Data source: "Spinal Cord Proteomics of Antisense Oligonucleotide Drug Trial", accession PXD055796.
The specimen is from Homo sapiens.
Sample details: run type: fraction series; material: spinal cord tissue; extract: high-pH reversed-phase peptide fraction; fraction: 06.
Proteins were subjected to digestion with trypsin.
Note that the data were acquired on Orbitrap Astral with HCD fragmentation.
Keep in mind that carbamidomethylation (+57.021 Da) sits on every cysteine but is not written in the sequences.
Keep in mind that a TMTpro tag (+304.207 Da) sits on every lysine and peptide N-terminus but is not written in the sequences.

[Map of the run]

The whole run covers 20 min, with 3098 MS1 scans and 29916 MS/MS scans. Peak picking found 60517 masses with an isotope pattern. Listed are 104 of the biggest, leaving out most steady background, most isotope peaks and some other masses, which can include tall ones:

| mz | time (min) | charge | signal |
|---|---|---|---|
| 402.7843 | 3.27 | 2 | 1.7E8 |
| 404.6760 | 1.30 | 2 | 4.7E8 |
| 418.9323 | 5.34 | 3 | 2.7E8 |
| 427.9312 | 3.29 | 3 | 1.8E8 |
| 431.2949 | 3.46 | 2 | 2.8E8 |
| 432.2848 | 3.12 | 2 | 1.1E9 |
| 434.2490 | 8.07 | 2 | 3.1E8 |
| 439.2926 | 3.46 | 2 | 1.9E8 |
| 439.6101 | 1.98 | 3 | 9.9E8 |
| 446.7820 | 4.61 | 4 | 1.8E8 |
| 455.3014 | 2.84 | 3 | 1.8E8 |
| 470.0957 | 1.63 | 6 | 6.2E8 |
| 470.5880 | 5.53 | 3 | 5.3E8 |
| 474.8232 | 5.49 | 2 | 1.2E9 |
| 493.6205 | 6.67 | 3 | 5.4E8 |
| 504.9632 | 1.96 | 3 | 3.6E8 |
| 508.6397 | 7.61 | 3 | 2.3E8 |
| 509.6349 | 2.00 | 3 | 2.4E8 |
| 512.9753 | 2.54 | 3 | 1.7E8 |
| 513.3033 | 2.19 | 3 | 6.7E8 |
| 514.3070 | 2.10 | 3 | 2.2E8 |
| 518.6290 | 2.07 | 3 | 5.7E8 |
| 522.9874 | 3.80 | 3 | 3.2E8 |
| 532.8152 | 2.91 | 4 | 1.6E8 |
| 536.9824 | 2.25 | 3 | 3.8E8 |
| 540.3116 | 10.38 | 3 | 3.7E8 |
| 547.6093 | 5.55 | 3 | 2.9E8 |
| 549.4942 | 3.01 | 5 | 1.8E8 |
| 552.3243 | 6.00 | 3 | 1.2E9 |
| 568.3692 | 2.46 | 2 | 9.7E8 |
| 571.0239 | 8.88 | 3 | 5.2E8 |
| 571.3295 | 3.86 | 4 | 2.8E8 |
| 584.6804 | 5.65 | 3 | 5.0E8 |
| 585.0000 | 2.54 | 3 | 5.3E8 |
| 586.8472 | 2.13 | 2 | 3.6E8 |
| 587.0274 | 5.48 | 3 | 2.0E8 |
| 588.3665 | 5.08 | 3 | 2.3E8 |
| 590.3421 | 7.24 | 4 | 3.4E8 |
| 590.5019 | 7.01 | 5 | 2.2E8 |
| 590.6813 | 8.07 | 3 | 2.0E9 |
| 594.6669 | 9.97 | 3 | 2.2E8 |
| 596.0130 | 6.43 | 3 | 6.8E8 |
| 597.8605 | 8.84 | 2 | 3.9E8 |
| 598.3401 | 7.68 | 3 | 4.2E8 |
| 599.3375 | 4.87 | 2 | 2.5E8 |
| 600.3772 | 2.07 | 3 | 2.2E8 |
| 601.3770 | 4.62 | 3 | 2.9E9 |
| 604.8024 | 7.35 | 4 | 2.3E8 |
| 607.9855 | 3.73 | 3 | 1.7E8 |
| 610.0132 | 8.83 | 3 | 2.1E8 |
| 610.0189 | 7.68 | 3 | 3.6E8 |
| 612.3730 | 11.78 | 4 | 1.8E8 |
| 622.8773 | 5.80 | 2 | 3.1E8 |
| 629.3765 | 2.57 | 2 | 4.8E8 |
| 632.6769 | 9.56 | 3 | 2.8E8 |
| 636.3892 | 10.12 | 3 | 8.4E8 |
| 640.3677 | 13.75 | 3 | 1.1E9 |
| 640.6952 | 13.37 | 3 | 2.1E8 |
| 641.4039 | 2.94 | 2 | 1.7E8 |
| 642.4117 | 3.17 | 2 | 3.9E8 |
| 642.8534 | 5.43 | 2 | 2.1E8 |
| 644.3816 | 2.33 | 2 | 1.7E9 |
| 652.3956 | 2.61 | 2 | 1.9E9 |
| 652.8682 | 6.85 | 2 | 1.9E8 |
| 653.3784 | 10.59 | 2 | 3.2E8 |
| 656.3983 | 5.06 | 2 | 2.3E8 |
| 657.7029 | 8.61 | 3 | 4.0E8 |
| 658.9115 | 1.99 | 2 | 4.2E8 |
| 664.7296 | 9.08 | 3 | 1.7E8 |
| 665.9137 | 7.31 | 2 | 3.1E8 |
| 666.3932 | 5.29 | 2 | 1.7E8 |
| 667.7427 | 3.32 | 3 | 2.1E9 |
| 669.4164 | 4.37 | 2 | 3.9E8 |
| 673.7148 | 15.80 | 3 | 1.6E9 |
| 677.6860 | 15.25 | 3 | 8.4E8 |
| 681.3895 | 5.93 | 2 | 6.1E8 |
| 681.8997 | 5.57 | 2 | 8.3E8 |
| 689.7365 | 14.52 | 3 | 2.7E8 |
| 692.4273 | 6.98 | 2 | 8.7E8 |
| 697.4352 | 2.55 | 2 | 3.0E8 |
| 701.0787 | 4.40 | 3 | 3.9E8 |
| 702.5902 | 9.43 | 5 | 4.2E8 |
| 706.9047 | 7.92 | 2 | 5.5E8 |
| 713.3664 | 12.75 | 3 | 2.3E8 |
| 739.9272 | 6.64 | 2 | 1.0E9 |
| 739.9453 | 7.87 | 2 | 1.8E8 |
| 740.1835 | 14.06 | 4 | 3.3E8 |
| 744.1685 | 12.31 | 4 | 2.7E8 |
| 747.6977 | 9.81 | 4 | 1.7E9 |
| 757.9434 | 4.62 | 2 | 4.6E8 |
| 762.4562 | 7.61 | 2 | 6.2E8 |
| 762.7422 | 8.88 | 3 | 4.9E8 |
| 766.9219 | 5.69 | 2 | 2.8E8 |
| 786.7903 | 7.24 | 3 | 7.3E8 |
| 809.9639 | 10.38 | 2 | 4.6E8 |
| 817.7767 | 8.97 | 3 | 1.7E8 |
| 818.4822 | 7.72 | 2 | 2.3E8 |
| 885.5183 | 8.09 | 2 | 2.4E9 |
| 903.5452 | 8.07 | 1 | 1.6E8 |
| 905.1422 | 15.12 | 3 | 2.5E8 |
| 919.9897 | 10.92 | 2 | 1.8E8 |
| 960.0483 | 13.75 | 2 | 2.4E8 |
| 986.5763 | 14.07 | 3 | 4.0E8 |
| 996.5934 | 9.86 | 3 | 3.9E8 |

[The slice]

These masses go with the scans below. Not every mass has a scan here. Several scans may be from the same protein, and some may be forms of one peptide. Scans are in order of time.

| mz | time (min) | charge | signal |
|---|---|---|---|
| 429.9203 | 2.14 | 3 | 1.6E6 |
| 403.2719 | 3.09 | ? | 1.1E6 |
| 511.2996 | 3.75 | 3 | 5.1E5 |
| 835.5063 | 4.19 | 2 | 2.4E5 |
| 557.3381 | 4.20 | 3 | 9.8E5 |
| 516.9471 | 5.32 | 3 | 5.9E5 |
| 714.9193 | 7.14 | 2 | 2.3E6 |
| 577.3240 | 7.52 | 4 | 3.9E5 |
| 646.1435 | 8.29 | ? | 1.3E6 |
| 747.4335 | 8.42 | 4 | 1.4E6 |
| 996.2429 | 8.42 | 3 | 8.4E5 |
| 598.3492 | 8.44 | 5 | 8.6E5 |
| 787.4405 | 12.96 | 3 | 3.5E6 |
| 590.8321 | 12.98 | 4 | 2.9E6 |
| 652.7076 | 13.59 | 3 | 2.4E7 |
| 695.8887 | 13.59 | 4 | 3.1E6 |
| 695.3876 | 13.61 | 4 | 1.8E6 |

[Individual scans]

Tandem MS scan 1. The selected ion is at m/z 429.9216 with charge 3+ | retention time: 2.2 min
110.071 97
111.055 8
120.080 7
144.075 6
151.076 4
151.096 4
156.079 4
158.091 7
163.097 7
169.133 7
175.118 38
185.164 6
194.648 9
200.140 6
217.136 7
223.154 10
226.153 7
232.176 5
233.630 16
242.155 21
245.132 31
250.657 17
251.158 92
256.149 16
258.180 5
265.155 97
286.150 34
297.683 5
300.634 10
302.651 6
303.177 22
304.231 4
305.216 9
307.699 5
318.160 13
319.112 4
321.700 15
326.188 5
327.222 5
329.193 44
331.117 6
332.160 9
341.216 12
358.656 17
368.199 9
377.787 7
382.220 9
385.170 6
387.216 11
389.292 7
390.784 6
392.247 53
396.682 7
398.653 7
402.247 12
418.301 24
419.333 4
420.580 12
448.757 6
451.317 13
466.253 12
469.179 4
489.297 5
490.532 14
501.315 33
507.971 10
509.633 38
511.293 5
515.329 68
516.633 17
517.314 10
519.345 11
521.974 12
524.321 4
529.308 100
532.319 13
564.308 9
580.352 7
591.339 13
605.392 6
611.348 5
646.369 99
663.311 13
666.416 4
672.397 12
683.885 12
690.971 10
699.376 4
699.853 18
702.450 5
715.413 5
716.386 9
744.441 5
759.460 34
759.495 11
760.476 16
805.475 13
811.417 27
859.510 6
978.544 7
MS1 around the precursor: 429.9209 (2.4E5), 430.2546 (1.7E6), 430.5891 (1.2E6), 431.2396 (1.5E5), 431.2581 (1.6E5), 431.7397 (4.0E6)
Fragment ions: 110.071: imm. H; 158.091: y1-NH3; 175.118: y1; 217.136: int(IM-CO); 245.132: int(IM); 256.149: b2-H2O^2; 265.155: b2^2; 286.150: y2-NH3; 303.177: y2; 305.216: cleaved tag; 321.700: b3^2; 341.216: int(LVQ); 387.216: b4^2; 392.247: b1; 402.247: y3; 448.757: y7^2; 501.315: a2; 511.293: b2-H2O; 515.329: y4; 529.308: b2; 646.369: y5; 759.460: y6
Interpretation: SHIMLVQR (prob. 0.99)

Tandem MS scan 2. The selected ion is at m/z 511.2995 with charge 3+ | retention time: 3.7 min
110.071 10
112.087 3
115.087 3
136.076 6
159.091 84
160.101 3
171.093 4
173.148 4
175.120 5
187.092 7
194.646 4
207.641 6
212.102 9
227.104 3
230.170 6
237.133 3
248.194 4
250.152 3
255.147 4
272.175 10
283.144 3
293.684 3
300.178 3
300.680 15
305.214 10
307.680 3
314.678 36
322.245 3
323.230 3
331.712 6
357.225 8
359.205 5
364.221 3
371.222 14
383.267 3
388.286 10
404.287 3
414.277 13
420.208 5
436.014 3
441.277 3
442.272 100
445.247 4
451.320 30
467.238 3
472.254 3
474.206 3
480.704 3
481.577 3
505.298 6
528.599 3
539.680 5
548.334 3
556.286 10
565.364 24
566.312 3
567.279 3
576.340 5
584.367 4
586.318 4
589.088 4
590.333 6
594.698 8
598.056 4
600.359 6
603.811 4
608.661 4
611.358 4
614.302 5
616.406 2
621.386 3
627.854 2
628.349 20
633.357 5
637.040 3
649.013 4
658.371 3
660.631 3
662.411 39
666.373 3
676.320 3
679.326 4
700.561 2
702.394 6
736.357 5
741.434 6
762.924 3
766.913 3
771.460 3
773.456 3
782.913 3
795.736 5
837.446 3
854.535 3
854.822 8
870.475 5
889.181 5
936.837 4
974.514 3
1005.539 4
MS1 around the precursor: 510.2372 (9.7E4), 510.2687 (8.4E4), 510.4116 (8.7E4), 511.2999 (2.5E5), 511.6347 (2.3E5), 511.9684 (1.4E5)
Fragment ions: 110.071: imm. H; 159.091: imm. W; 212.102: int(PN); 227.104: int(EP); 305.214: cleaved tag; 314.678: b2^2; 331.712: y3^2; 371.222: b3^2; 414.277: a1; 442.272: b1; 451.320: y1; 505.298: p-H2O^3; 548.334: y2-NH3; 565.364: y2; 600.359: a2; 628.349: b2; 662.411: y3; 741.434: b3; 773.456: y4-H2O; 870.475: b4
Interpretation: HWLEPNK (prob. 0.95)

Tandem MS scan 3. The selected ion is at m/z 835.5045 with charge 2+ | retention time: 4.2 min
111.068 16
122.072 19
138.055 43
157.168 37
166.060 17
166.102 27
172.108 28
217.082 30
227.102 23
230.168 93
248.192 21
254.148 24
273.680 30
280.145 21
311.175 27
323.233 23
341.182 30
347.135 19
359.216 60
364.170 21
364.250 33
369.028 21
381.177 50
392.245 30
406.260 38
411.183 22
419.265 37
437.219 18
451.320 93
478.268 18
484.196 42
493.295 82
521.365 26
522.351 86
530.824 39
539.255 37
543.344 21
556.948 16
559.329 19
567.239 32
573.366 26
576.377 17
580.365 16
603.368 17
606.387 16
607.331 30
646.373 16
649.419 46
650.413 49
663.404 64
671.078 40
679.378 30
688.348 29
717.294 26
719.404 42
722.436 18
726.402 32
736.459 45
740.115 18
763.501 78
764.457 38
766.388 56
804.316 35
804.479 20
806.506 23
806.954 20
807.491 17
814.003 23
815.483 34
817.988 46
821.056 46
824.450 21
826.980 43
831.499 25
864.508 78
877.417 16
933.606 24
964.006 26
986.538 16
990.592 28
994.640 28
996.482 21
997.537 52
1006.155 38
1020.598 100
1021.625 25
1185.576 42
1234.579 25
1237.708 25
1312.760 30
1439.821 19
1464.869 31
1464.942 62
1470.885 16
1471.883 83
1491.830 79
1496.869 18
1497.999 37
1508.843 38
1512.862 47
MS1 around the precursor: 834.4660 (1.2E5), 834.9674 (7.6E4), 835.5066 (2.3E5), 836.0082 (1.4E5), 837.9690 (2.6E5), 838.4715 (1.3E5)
Fragment ions: 364.250: a1; 392.245: b1; 451.320: y1; 493.295: b2; 522.351: y2; 580.365: y8-H2O^2; 606.387: b3; 650.413: y3; 663.404: b4; 763.501: y4; 826.980: p-NH3^2; 990.592: y6-NH3; 1020.598: b7
Interpretation: STIGSR(cit)LQAK (prob. 0.90)

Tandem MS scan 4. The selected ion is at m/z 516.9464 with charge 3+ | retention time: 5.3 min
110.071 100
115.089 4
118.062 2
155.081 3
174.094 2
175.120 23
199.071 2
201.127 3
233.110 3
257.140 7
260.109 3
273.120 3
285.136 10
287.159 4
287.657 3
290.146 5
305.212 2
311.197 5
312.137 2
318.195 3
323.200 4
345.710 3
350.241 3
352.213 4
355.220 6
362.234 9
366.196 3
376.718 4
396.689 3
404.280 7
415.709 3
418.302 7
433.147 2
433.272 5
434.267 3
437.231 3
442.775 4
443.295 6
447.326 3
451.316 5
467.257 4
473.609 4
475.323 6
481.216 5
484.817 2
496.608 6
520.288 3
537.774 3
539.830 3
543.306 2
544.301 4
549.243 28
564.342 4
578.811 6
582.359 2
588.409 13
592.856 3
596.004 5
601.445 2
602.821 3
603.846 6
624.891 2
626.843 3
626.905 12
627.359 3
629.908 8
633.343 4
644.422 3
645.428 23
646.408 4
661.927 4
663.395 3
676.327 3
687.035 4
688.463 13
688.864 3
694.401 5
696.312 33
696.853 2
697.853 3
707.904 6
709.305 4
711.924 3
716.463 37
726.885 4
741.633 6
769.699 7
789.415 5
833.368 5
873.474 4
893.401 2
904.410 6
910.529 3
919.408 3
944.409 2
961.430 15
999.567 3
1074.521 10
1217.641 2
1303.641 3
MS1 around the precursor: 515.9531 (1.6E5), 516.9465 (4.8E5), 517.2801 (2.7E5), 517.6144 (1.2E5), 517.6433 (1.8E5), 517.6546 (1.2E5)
Fragment ions: 110.071: imm. H; 175.120: y1; 257.140: int(HF-CO); 273.120: y2-NH3; 285.136: int(HF); 290.146: y2; 305.212: cleaved tag; 362.234: b1; 433.147: y3-NH3; 447.326: a2; 475.323: b2; 481.216: y8^2; 549.243: y4; 588.409: b3; 645.428: b4; 688.463: a5; 696.312: y5; 716.463: b5; 833.368: y6; 904.410: y7; 944.409: y8-NH3; 961.430: y8; 1074.521: y9
Interpretation: GLLGAHFVCDR (prob. 0.99)

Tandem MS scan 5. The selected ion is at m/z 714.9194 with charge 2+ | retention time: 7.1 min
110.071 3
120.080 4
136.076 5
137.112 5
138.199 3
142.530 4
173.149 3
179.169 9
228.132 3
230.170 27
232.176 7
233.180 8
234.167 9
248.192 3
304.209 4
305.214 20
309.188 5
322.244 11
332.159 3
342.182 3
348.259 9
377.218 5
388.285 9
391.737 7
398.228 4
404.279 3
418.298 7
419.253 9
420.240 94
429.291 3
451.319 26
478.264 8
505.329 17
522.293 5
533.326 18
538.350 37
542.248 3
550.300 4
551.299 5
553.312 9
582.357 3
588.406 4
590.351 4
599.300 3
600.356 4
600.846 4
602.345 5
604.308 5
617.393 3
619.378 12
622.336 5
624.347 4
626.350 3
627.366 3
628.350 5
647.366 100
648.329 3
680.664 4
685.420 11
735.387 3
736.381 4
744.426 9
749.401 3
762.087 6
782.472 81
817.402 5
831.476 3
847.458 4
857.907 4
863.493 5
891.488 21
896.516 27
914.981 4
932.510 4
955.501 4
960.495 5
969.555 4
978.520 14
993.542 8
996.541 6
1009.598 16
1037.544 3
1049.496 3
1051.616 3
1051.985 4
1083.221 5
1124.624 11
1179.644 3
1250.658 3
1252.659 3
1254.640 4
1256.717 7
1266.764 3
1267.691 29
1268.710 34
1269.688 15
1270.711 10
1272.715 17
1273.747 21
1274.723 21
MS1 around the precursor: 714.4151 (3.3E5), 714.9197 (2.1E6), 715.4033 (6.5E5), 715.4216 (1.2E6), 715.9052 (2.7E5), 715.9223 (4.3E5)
Fragment ions: 120.080: imm. F; 228.132: int(IN); 305.214: cleaved tag; 332.159: int(PFS); 391.737: y4^2; 420.240: b1; 451.319: y1; 505.329: a2; 533.326: b2; 538.350: y2; 619.378: a3; 647.366: b3; 685.420: y3; 744.426: b4; 782.472: y4; 863.493: a5; 891.488: b5; 896.516: y5; 978.520: b6; 1009.598: y6
Interpretation: DINPFSK (prob. 0.99)

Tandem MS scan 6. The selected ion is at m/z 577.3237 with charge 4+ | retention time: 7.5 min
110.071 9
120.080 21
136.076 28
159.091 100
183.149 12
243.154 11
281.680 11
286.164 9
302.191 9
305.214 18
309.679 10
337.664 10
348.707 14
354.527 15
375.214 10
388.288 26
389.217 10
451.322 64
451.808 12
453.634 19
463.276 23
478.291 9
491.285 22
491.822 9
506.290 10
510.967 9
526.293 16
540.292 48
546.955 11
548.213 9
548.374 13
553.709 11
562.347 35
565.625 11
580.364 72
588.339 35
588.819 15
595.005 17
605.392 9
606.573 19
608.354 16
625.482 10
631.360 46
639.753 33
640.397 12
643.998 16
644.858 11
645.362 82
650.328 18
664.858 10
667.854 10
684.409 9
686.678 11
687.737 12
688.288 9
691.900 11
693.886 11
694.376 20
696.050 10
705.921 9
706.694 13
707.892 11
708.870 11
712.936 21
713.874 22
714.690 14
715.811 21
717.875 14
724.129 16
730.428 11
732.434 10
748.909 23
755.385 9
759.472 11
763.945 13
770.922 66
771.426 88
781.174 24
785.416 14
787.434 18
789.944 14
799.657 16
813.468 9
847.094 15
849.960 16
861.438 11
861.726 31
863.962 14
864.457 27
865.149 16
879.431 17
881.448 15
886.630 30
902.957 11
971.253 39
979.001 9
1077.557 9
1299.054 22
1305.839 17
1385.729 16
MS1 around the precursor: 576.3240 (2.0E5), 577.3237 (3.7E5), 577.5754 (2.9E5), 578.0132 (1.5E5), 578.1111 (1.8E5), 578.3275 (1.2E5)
Fragment ions: 159.091: imm. W; 281.680: y2-H2O^2; 305.214: cleaved tag; 375.214: y3-NH3^2; 451.322: y1; 540.292: b6^2; 562.347: y2-H2O; 580.364: y2; 588.819: b7^2; 608.354: b3; 645.362: b8^2; 693.886: b9^2; 770.922: b11^2; 771.426: b11^2 isotope; 849.960: y11^2; 863.962: b12^2; 864.457: b12^2 isotope
Interpretation: TTTWERPLPPGWEK (prob. 0.99)

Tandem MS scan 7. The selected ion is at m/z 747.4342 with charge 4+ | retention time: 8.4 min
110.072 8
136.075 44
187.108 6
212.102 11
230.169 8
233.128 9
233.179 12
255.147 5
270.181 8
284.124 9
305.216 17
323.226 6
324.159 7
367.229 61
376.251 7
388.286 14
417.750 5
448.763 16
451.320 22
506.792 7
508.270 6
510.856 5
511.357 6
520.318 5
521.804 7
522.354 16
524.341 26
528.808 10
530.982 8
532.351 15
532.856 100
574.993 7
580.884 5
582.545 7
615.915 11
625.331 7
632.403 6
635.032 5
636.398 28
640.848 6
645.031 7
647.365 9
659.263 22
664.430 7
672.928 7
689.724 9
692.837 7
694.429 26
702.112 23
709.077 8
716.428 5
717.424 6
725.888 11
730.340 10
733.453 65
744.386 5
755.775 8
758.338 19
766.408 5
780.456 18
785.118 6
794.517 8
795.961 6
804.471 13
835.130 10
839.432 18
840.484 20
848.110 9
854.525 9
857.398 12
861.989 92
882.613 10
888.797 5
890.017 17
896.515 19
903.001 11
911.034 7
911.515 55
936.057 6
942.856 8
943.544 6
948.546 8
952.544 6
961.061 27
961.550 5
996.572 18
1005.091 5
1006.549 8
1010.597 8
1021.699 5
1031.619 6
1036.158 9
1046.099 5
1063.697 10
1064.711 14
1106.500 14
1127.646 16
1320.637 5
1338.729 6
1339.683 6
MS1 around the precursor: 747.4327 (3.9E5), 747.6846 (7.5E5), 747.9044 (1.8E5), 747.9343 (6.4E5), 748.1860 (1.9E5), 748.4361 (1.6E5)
Fragment ions: -
Interpretation: not identified

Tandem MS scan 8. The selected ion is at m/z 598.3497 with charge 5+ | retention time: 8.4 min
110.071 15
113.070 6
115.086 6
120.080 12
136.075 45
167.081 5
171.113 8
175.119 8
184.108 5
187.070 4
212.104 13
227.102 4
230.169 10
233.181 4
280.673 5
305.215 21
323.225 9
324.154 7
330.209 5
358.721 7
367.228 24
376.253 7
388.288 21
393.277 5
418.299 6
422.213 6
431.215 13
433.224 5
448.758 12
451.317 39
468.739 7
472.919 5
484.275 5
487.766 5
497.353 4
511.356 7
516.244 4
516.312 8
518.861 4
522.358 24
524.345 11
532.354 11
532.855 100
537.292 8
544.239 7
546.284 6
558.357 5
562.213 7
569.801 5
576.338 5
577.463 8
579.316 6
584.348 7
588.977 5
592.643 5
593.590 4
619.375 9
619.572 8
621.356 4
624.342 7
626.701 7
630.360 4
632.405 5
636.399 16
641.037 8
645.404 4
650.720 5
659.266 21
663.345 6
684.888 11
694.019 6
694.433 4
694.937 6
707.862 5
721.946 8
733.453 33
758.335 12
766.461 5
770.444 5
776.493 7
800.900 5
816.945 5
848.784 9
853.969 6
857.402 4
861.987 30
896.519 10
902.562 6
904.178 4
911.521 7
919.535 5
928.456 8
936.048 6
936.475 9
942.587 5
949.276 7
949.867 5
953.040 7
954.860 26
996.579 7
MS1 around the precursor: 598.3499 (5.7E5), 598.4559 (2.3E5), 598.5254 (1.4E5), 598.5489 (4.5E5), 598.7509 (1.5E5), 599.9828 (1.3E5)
Fragment ions: 136.075: imm. Y; 305.215: cleaved tag; 324.154: int(PPE); 358.721: y4-NH3^2; 367.228: y4^2; 376.253: b1; 448.758: y5^2; 451.317: y1; 522.358: y2; 532.354: b2; 544.239: int(PPEGY); 562.213: int(PEGYD); 619.375: y3-NH3; 636.399: y3; 659.266: int(PPEGYD); 733.453: y4; 896.519: y5
Interpretation: ARVKPPEGYDVVAVYPNAK as its M+2 isotope (prob. 0.75)

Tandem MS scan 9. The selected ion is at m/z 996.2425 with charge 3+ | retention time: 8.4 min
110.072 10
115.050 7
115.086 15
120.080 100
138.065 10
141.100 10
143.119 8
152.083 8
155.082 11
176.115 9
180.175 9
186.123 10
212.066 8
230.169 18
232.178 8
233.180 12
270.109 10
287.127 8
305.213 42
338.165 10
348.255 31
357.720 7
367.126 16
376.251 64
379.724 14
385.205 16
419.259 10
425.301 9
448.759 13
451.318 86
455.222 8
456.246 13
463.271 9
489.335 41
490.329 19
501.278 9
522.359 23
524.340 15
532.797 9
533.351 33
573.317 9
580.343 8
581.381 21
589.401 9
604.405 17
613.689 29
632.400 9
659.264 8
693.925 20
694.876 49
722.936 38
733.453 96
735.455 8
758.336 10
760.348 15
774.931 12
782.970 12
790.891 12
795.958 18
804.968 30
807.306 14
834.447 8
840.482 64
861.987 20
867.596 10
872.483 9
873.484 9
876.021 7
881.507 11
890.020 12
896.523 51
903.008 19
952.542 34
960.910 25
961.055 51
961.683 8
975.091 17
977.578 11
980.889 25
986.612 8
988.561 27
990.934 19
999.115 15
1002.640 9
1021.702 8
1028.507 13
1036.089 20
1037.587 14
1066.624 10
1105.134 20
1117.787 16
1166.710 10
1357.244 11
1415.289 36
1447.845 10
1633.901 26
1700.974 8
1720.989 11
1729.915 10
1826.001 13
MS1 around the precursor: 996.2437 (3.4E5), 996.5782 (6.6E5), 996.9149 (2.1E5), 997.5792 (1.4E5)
Fragment ions: 305.213: cleaved tag; 348.255: a1; 376.251: b1; 385.205: int(DVVA); 448.759: y5^2; 451.318: y1; 522.359: y2; 524.340: b4-NH3^2; 581.381: b5^2; 604.405: a3; 632.400: b3; 659.264: int(PPEGYD); 722.936: b8^2; 733.453: y4; 795.958: b9-NH3^2; 861.987: b10^2; 896.523: y5; 903.008: b11-NH3^2; 952.542: b12-NH3^2; 961.055: b12^2; 1037.587: b14-NH3^2; 1066.624: y7; 1826.001: y14
Interpretation: AR(cit)VKPPEGYDVVAVYPNAK (prob. 0.80)

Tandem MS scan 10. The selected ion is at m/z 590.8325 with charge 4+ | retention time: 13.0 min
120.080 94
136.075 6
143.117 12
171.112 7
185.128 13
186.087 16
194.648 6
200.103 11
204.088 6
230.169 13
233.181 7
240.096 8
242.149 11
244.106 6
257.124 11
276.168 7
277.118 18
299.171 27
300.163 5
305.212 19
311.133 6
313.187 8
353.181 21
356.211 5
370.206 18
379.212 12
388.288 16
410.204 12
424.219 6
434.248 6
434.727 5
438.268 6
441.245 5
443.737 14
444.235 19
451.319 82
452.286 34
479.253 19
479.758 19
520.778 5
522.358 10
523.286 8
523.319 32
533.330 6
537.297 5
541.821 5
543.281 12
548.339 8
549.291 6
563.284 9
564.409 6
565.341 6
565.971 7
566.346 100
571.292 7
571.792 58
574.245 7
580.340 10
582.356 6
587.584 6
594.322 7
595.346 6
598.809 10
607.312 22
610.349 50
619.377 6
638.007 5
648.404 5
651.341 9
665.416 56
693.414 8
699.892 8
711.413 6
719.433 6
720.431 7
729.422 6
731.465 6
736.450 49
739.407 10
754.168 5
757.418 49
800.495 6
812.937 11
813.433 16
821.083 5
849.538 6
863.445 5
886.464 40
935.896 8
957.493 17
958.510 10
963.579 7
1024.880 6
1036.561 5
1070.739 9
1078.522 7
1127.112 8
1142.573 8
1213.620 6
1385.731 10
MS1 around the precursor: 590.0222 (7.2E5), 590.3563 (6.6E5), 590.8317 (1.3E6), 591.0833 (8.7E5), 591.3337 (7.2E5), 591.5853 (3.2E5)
Fragment ions: 120.080: imm. F; 143.117: int(AV-CO); 171.112: int(AV); 185.128: int(AL); 186.087: int(QG); 200.103: int(AQ); 242.149: int(GAL); 257.124: int(AQG); 277.118: int(FE); 299.171: int(LAN); 305.212: cleaved tag; 313.187: int(GALA); 370.206: int(QGAL); 451.319: y1; 452.286: b1; 523.319: b2; 548.339: y2-H2O; 565.341: y8-H2O^2; 566.346: y2; 582.356: a3; 610.349: b3; 665.416: y3; 693.414: y11-H2O^2; 719.433: y4-NH3; 729.422: y12-NH3^2; 736.450: y4; 739.407: b4-H2O; 757.418: b4; 849.538: y5; 886.464: b5; 957.493: b6; 963.579: y6; 1142.573: b8; 1213.620: b9
Interpretation: FASFEAQGALANIAVDK (prob. 0.99)

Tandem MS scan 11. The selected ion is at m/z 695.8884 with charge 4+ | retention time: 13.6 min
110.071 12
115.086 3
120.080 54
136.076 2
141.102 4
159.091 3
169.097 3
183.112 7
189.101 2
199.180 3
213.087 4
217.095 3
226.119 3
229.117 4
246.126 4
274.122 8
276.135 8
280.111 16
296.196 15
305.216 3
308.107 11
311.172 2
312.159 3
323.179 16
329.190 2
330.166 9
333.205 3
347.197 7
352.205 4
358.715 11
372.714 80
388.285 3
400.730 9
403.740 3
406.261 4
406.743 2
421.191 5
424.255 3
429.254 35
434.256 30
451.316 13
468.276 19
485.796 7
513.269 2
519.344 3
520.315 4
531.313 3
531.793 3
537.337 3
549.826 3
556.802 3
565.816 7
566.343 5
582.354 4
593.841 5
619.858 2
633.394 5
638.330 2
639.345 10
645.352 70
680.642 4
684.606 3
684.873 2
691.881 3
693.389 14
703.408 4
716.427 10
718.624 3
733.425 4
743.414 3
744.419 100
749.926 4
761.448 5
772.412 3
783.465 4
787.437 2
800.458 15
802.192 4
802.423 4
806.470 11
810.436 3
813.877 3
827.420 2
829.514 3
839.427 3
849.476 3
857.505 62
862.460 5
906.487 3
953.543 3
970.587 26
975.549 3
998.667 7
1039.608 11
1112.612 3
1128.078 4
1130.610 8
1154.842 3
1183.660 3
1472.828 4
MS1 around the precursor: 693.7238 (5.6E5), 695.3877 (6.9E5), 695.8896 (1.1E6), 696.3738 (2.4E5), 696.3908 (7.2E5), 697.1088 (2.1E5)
Fragment ions: 110.071: imm. H; 120.080: imm. F; 136.076: imm. Y; 305.216: cleaved tag; 352.205: y3^2; 400.730: y4^2; 451.316: y1; 468.276: b1; 537.337: a2; 566.343: y2; 693.389: b3; 703.408: y3; 800.458: y4; 806.470: b4; 849.476: y12^2; 953.543: b5
Interpretation: YPQLFQVTLDVELQPHDK as its M+2 isotope (prob. 0.95)

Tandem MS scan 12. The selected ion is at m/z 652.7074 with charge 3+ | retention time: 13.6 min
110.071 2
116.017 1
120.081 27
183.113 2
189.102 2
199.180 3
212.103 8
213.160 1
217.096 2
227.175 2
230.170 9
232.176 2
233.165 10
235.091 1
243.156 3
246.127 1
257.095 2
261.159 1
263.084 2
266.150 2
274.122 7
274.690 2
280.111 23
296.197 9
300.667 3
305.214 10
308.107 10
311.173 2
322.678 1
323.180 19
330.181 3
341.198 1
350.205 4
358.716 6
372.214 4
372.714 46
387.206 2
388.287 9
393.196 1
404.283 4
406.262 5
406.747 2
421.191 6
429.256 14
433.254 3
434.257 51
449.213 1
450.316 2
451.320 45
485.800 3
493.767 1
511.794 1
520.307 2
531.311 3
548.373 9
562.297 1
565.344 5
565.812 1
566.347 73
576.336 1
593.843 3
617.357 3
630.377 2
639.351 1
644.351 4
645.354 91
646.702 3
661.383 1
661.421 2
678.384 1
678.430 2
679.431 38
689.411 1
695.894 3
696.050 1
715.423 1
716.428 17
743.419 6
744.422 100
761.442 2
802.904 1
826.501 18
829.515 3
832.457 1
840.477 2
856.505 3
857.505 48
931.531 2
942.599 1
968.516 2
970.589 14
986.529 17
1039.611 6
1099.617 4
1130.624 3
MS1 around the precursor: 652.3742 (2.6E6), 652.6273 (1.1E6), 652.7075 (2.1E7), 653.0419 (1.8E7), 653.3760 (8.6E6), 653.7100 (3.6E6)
Fragment ions: 120.081: imm. F; 199.180: int(LI-CO); 212.103: int(PN); 213.160: int(VL); 227.175: int(LI); 233.165: int(FI-CO); 246.127: int(IC-CO); 261.159: int(FI); 274.122: int(IC); 280.111: int(CF-CO); 305.214: cleaved tag; 308.107: int(CF); 311.173: int(PNV); 387.206: int(LIC); 406.262: a1; 421.191: int(ICF); 434.257: b1; 451.320: y1; 493.767: y5^2; 531.311: b2; 566.347: y2; 617.357: a3; 645.354: b3; 646.702: p-H2O^3; 661.421: y3-H2O; 679.431: y3; 716.428: a4; 744.422: b4; 826.501: y4; 829.515: a5; 840.477: b5-NH3; 857.505: b5; 942.599: a6; 968.516: y5-H2O; 970.589: b6; 986.529: y5; 1099.617: y6; 1130.624: b7
Interpretation: EPNVLICFIDK (prob. 0.99)

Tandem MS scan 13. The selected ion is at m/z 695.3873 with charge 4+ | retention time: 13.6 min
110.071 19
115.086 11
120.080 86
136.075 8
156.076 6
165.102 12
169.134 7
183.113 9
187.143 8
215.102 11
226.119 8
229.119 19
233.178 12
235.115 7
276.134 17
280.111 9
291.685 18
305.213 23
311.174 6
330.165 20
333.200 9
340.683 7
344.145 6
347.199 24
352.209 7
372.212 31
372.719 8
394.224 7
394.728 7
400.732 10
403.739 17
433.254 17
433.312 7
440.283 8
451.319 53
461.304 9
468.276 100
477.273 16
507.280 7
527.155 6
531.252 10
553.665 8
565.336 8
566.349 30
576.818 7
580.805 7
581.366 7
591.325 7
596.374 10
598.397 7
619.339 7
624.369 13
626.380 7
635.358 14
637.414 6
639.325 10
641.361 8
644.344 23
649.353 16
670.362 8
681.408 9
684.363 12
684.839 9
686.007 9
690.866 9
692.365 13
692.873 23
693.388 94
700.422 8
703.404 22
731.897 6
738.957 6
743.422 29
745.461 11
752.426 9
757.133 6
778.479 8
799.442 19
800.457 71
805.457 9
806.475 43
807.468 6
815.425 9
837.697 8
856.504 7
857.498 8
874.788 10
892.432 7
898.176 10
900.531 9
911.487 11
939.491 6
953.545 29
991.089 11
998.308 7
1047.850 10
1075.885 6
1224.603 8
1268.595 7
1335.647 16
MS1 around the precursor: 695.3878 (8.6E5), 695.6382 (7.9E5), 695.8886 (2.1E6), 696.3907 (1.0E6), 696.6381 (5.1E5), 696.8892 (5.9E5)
Fragment ions: 110.071: imm. H; 120.080: imm. F; 136.075: imm. Y; 215.102: int(DV); 226.119: int(PQ); 229.119: int(LD); 276.134: int(FQ); 305.213: cleaved tag; 330.165: int(TLD); 344.145: int(DVE); 352.209: y3^2; 400.732: y4^2; 433.312: y1-H2O; 440.283: a1; 451.319: y1; 468.276: b1; 566.349: y2; 576.818: y7-H2O^2; 635.358: y8^2; 684.363: y9-NH3^2; 692.873: y9^2; 693.388: b3; 703.404: y3; 778.479: a4; 800.457: y4; 806.475: b4; 911.487: y5-NH3; 953.545: b5
Interpretation: YPQLFQVTLDVELQPHDK (prob. 0.99)

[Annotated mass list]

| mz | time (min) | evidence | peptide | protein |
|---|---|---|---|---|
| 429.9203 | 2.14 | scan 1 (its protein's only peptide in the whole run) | SHIMLVQR | NECAB1 (rests on one peptide) |
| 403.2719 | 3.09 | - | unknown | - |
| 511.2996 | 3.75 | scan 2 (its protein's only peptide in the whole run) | HWLEPNK | FRMD3 (rests on one peptide) |
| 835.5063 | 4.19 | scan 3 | STIGSR(cit)LQAK | DNAJC6 |
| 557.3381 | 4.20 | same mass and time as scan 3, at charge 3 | STIGSR(cit)LQAK | DNAJC6 |
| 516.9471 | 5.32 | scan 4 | GLLGAHFVCDR | UQCRC1 |
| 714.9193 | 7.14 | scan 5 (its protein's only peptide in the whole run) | DINPFSK | NCOA7 (rests on one peptide) |
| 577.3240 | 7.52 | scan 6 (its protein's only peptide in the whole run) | TTTWERPLPPGWEK | WWP2 (rests on one peptide) |
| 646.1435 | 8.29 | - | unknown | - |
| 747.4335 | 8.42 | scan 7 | unknown | - |
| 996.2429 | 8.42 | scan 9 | AR(cit)VKPPEGYDVVAVYPNAK (uncertain) | PDLIM4, if the peptide is right |
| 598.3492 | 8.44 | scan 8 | ARVKPPEGYDVVAVYPNAK as its M+2 isotope (uncertain) | PDLIM4, if the peptide is right |
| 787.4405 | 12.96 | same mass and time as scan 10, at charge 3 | FASFEAQGALANIAVDK | HLA-DRA |
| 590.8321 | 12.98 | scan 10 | FASFEAQGALANIAVDK | HLA-DRA |
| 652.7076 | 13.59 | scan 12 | EPNVLICFIDK | HLA-DRA |
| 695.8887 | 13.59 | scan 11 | YPQLFQVTLDVELQPHDK as its M+2 isotope | DNAJC6 |
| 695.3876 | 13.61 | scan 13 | YPQLFQVTLDVELQPHDK | DNAJC6 |

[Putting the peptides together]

- Scans 3, 11 and 13: 2 peptides of Auxilin (DNAJC6, O75061). These scans cover residues 305-314 and 353-370 of its 913 residues.
- Scans 10 and 12: 2 peptides of HLA class II histocompatibility antigen, DR alpha chain (HLA-DRA, P01903). These scans cover residues 76-92 and 126-136 of its 254 residues.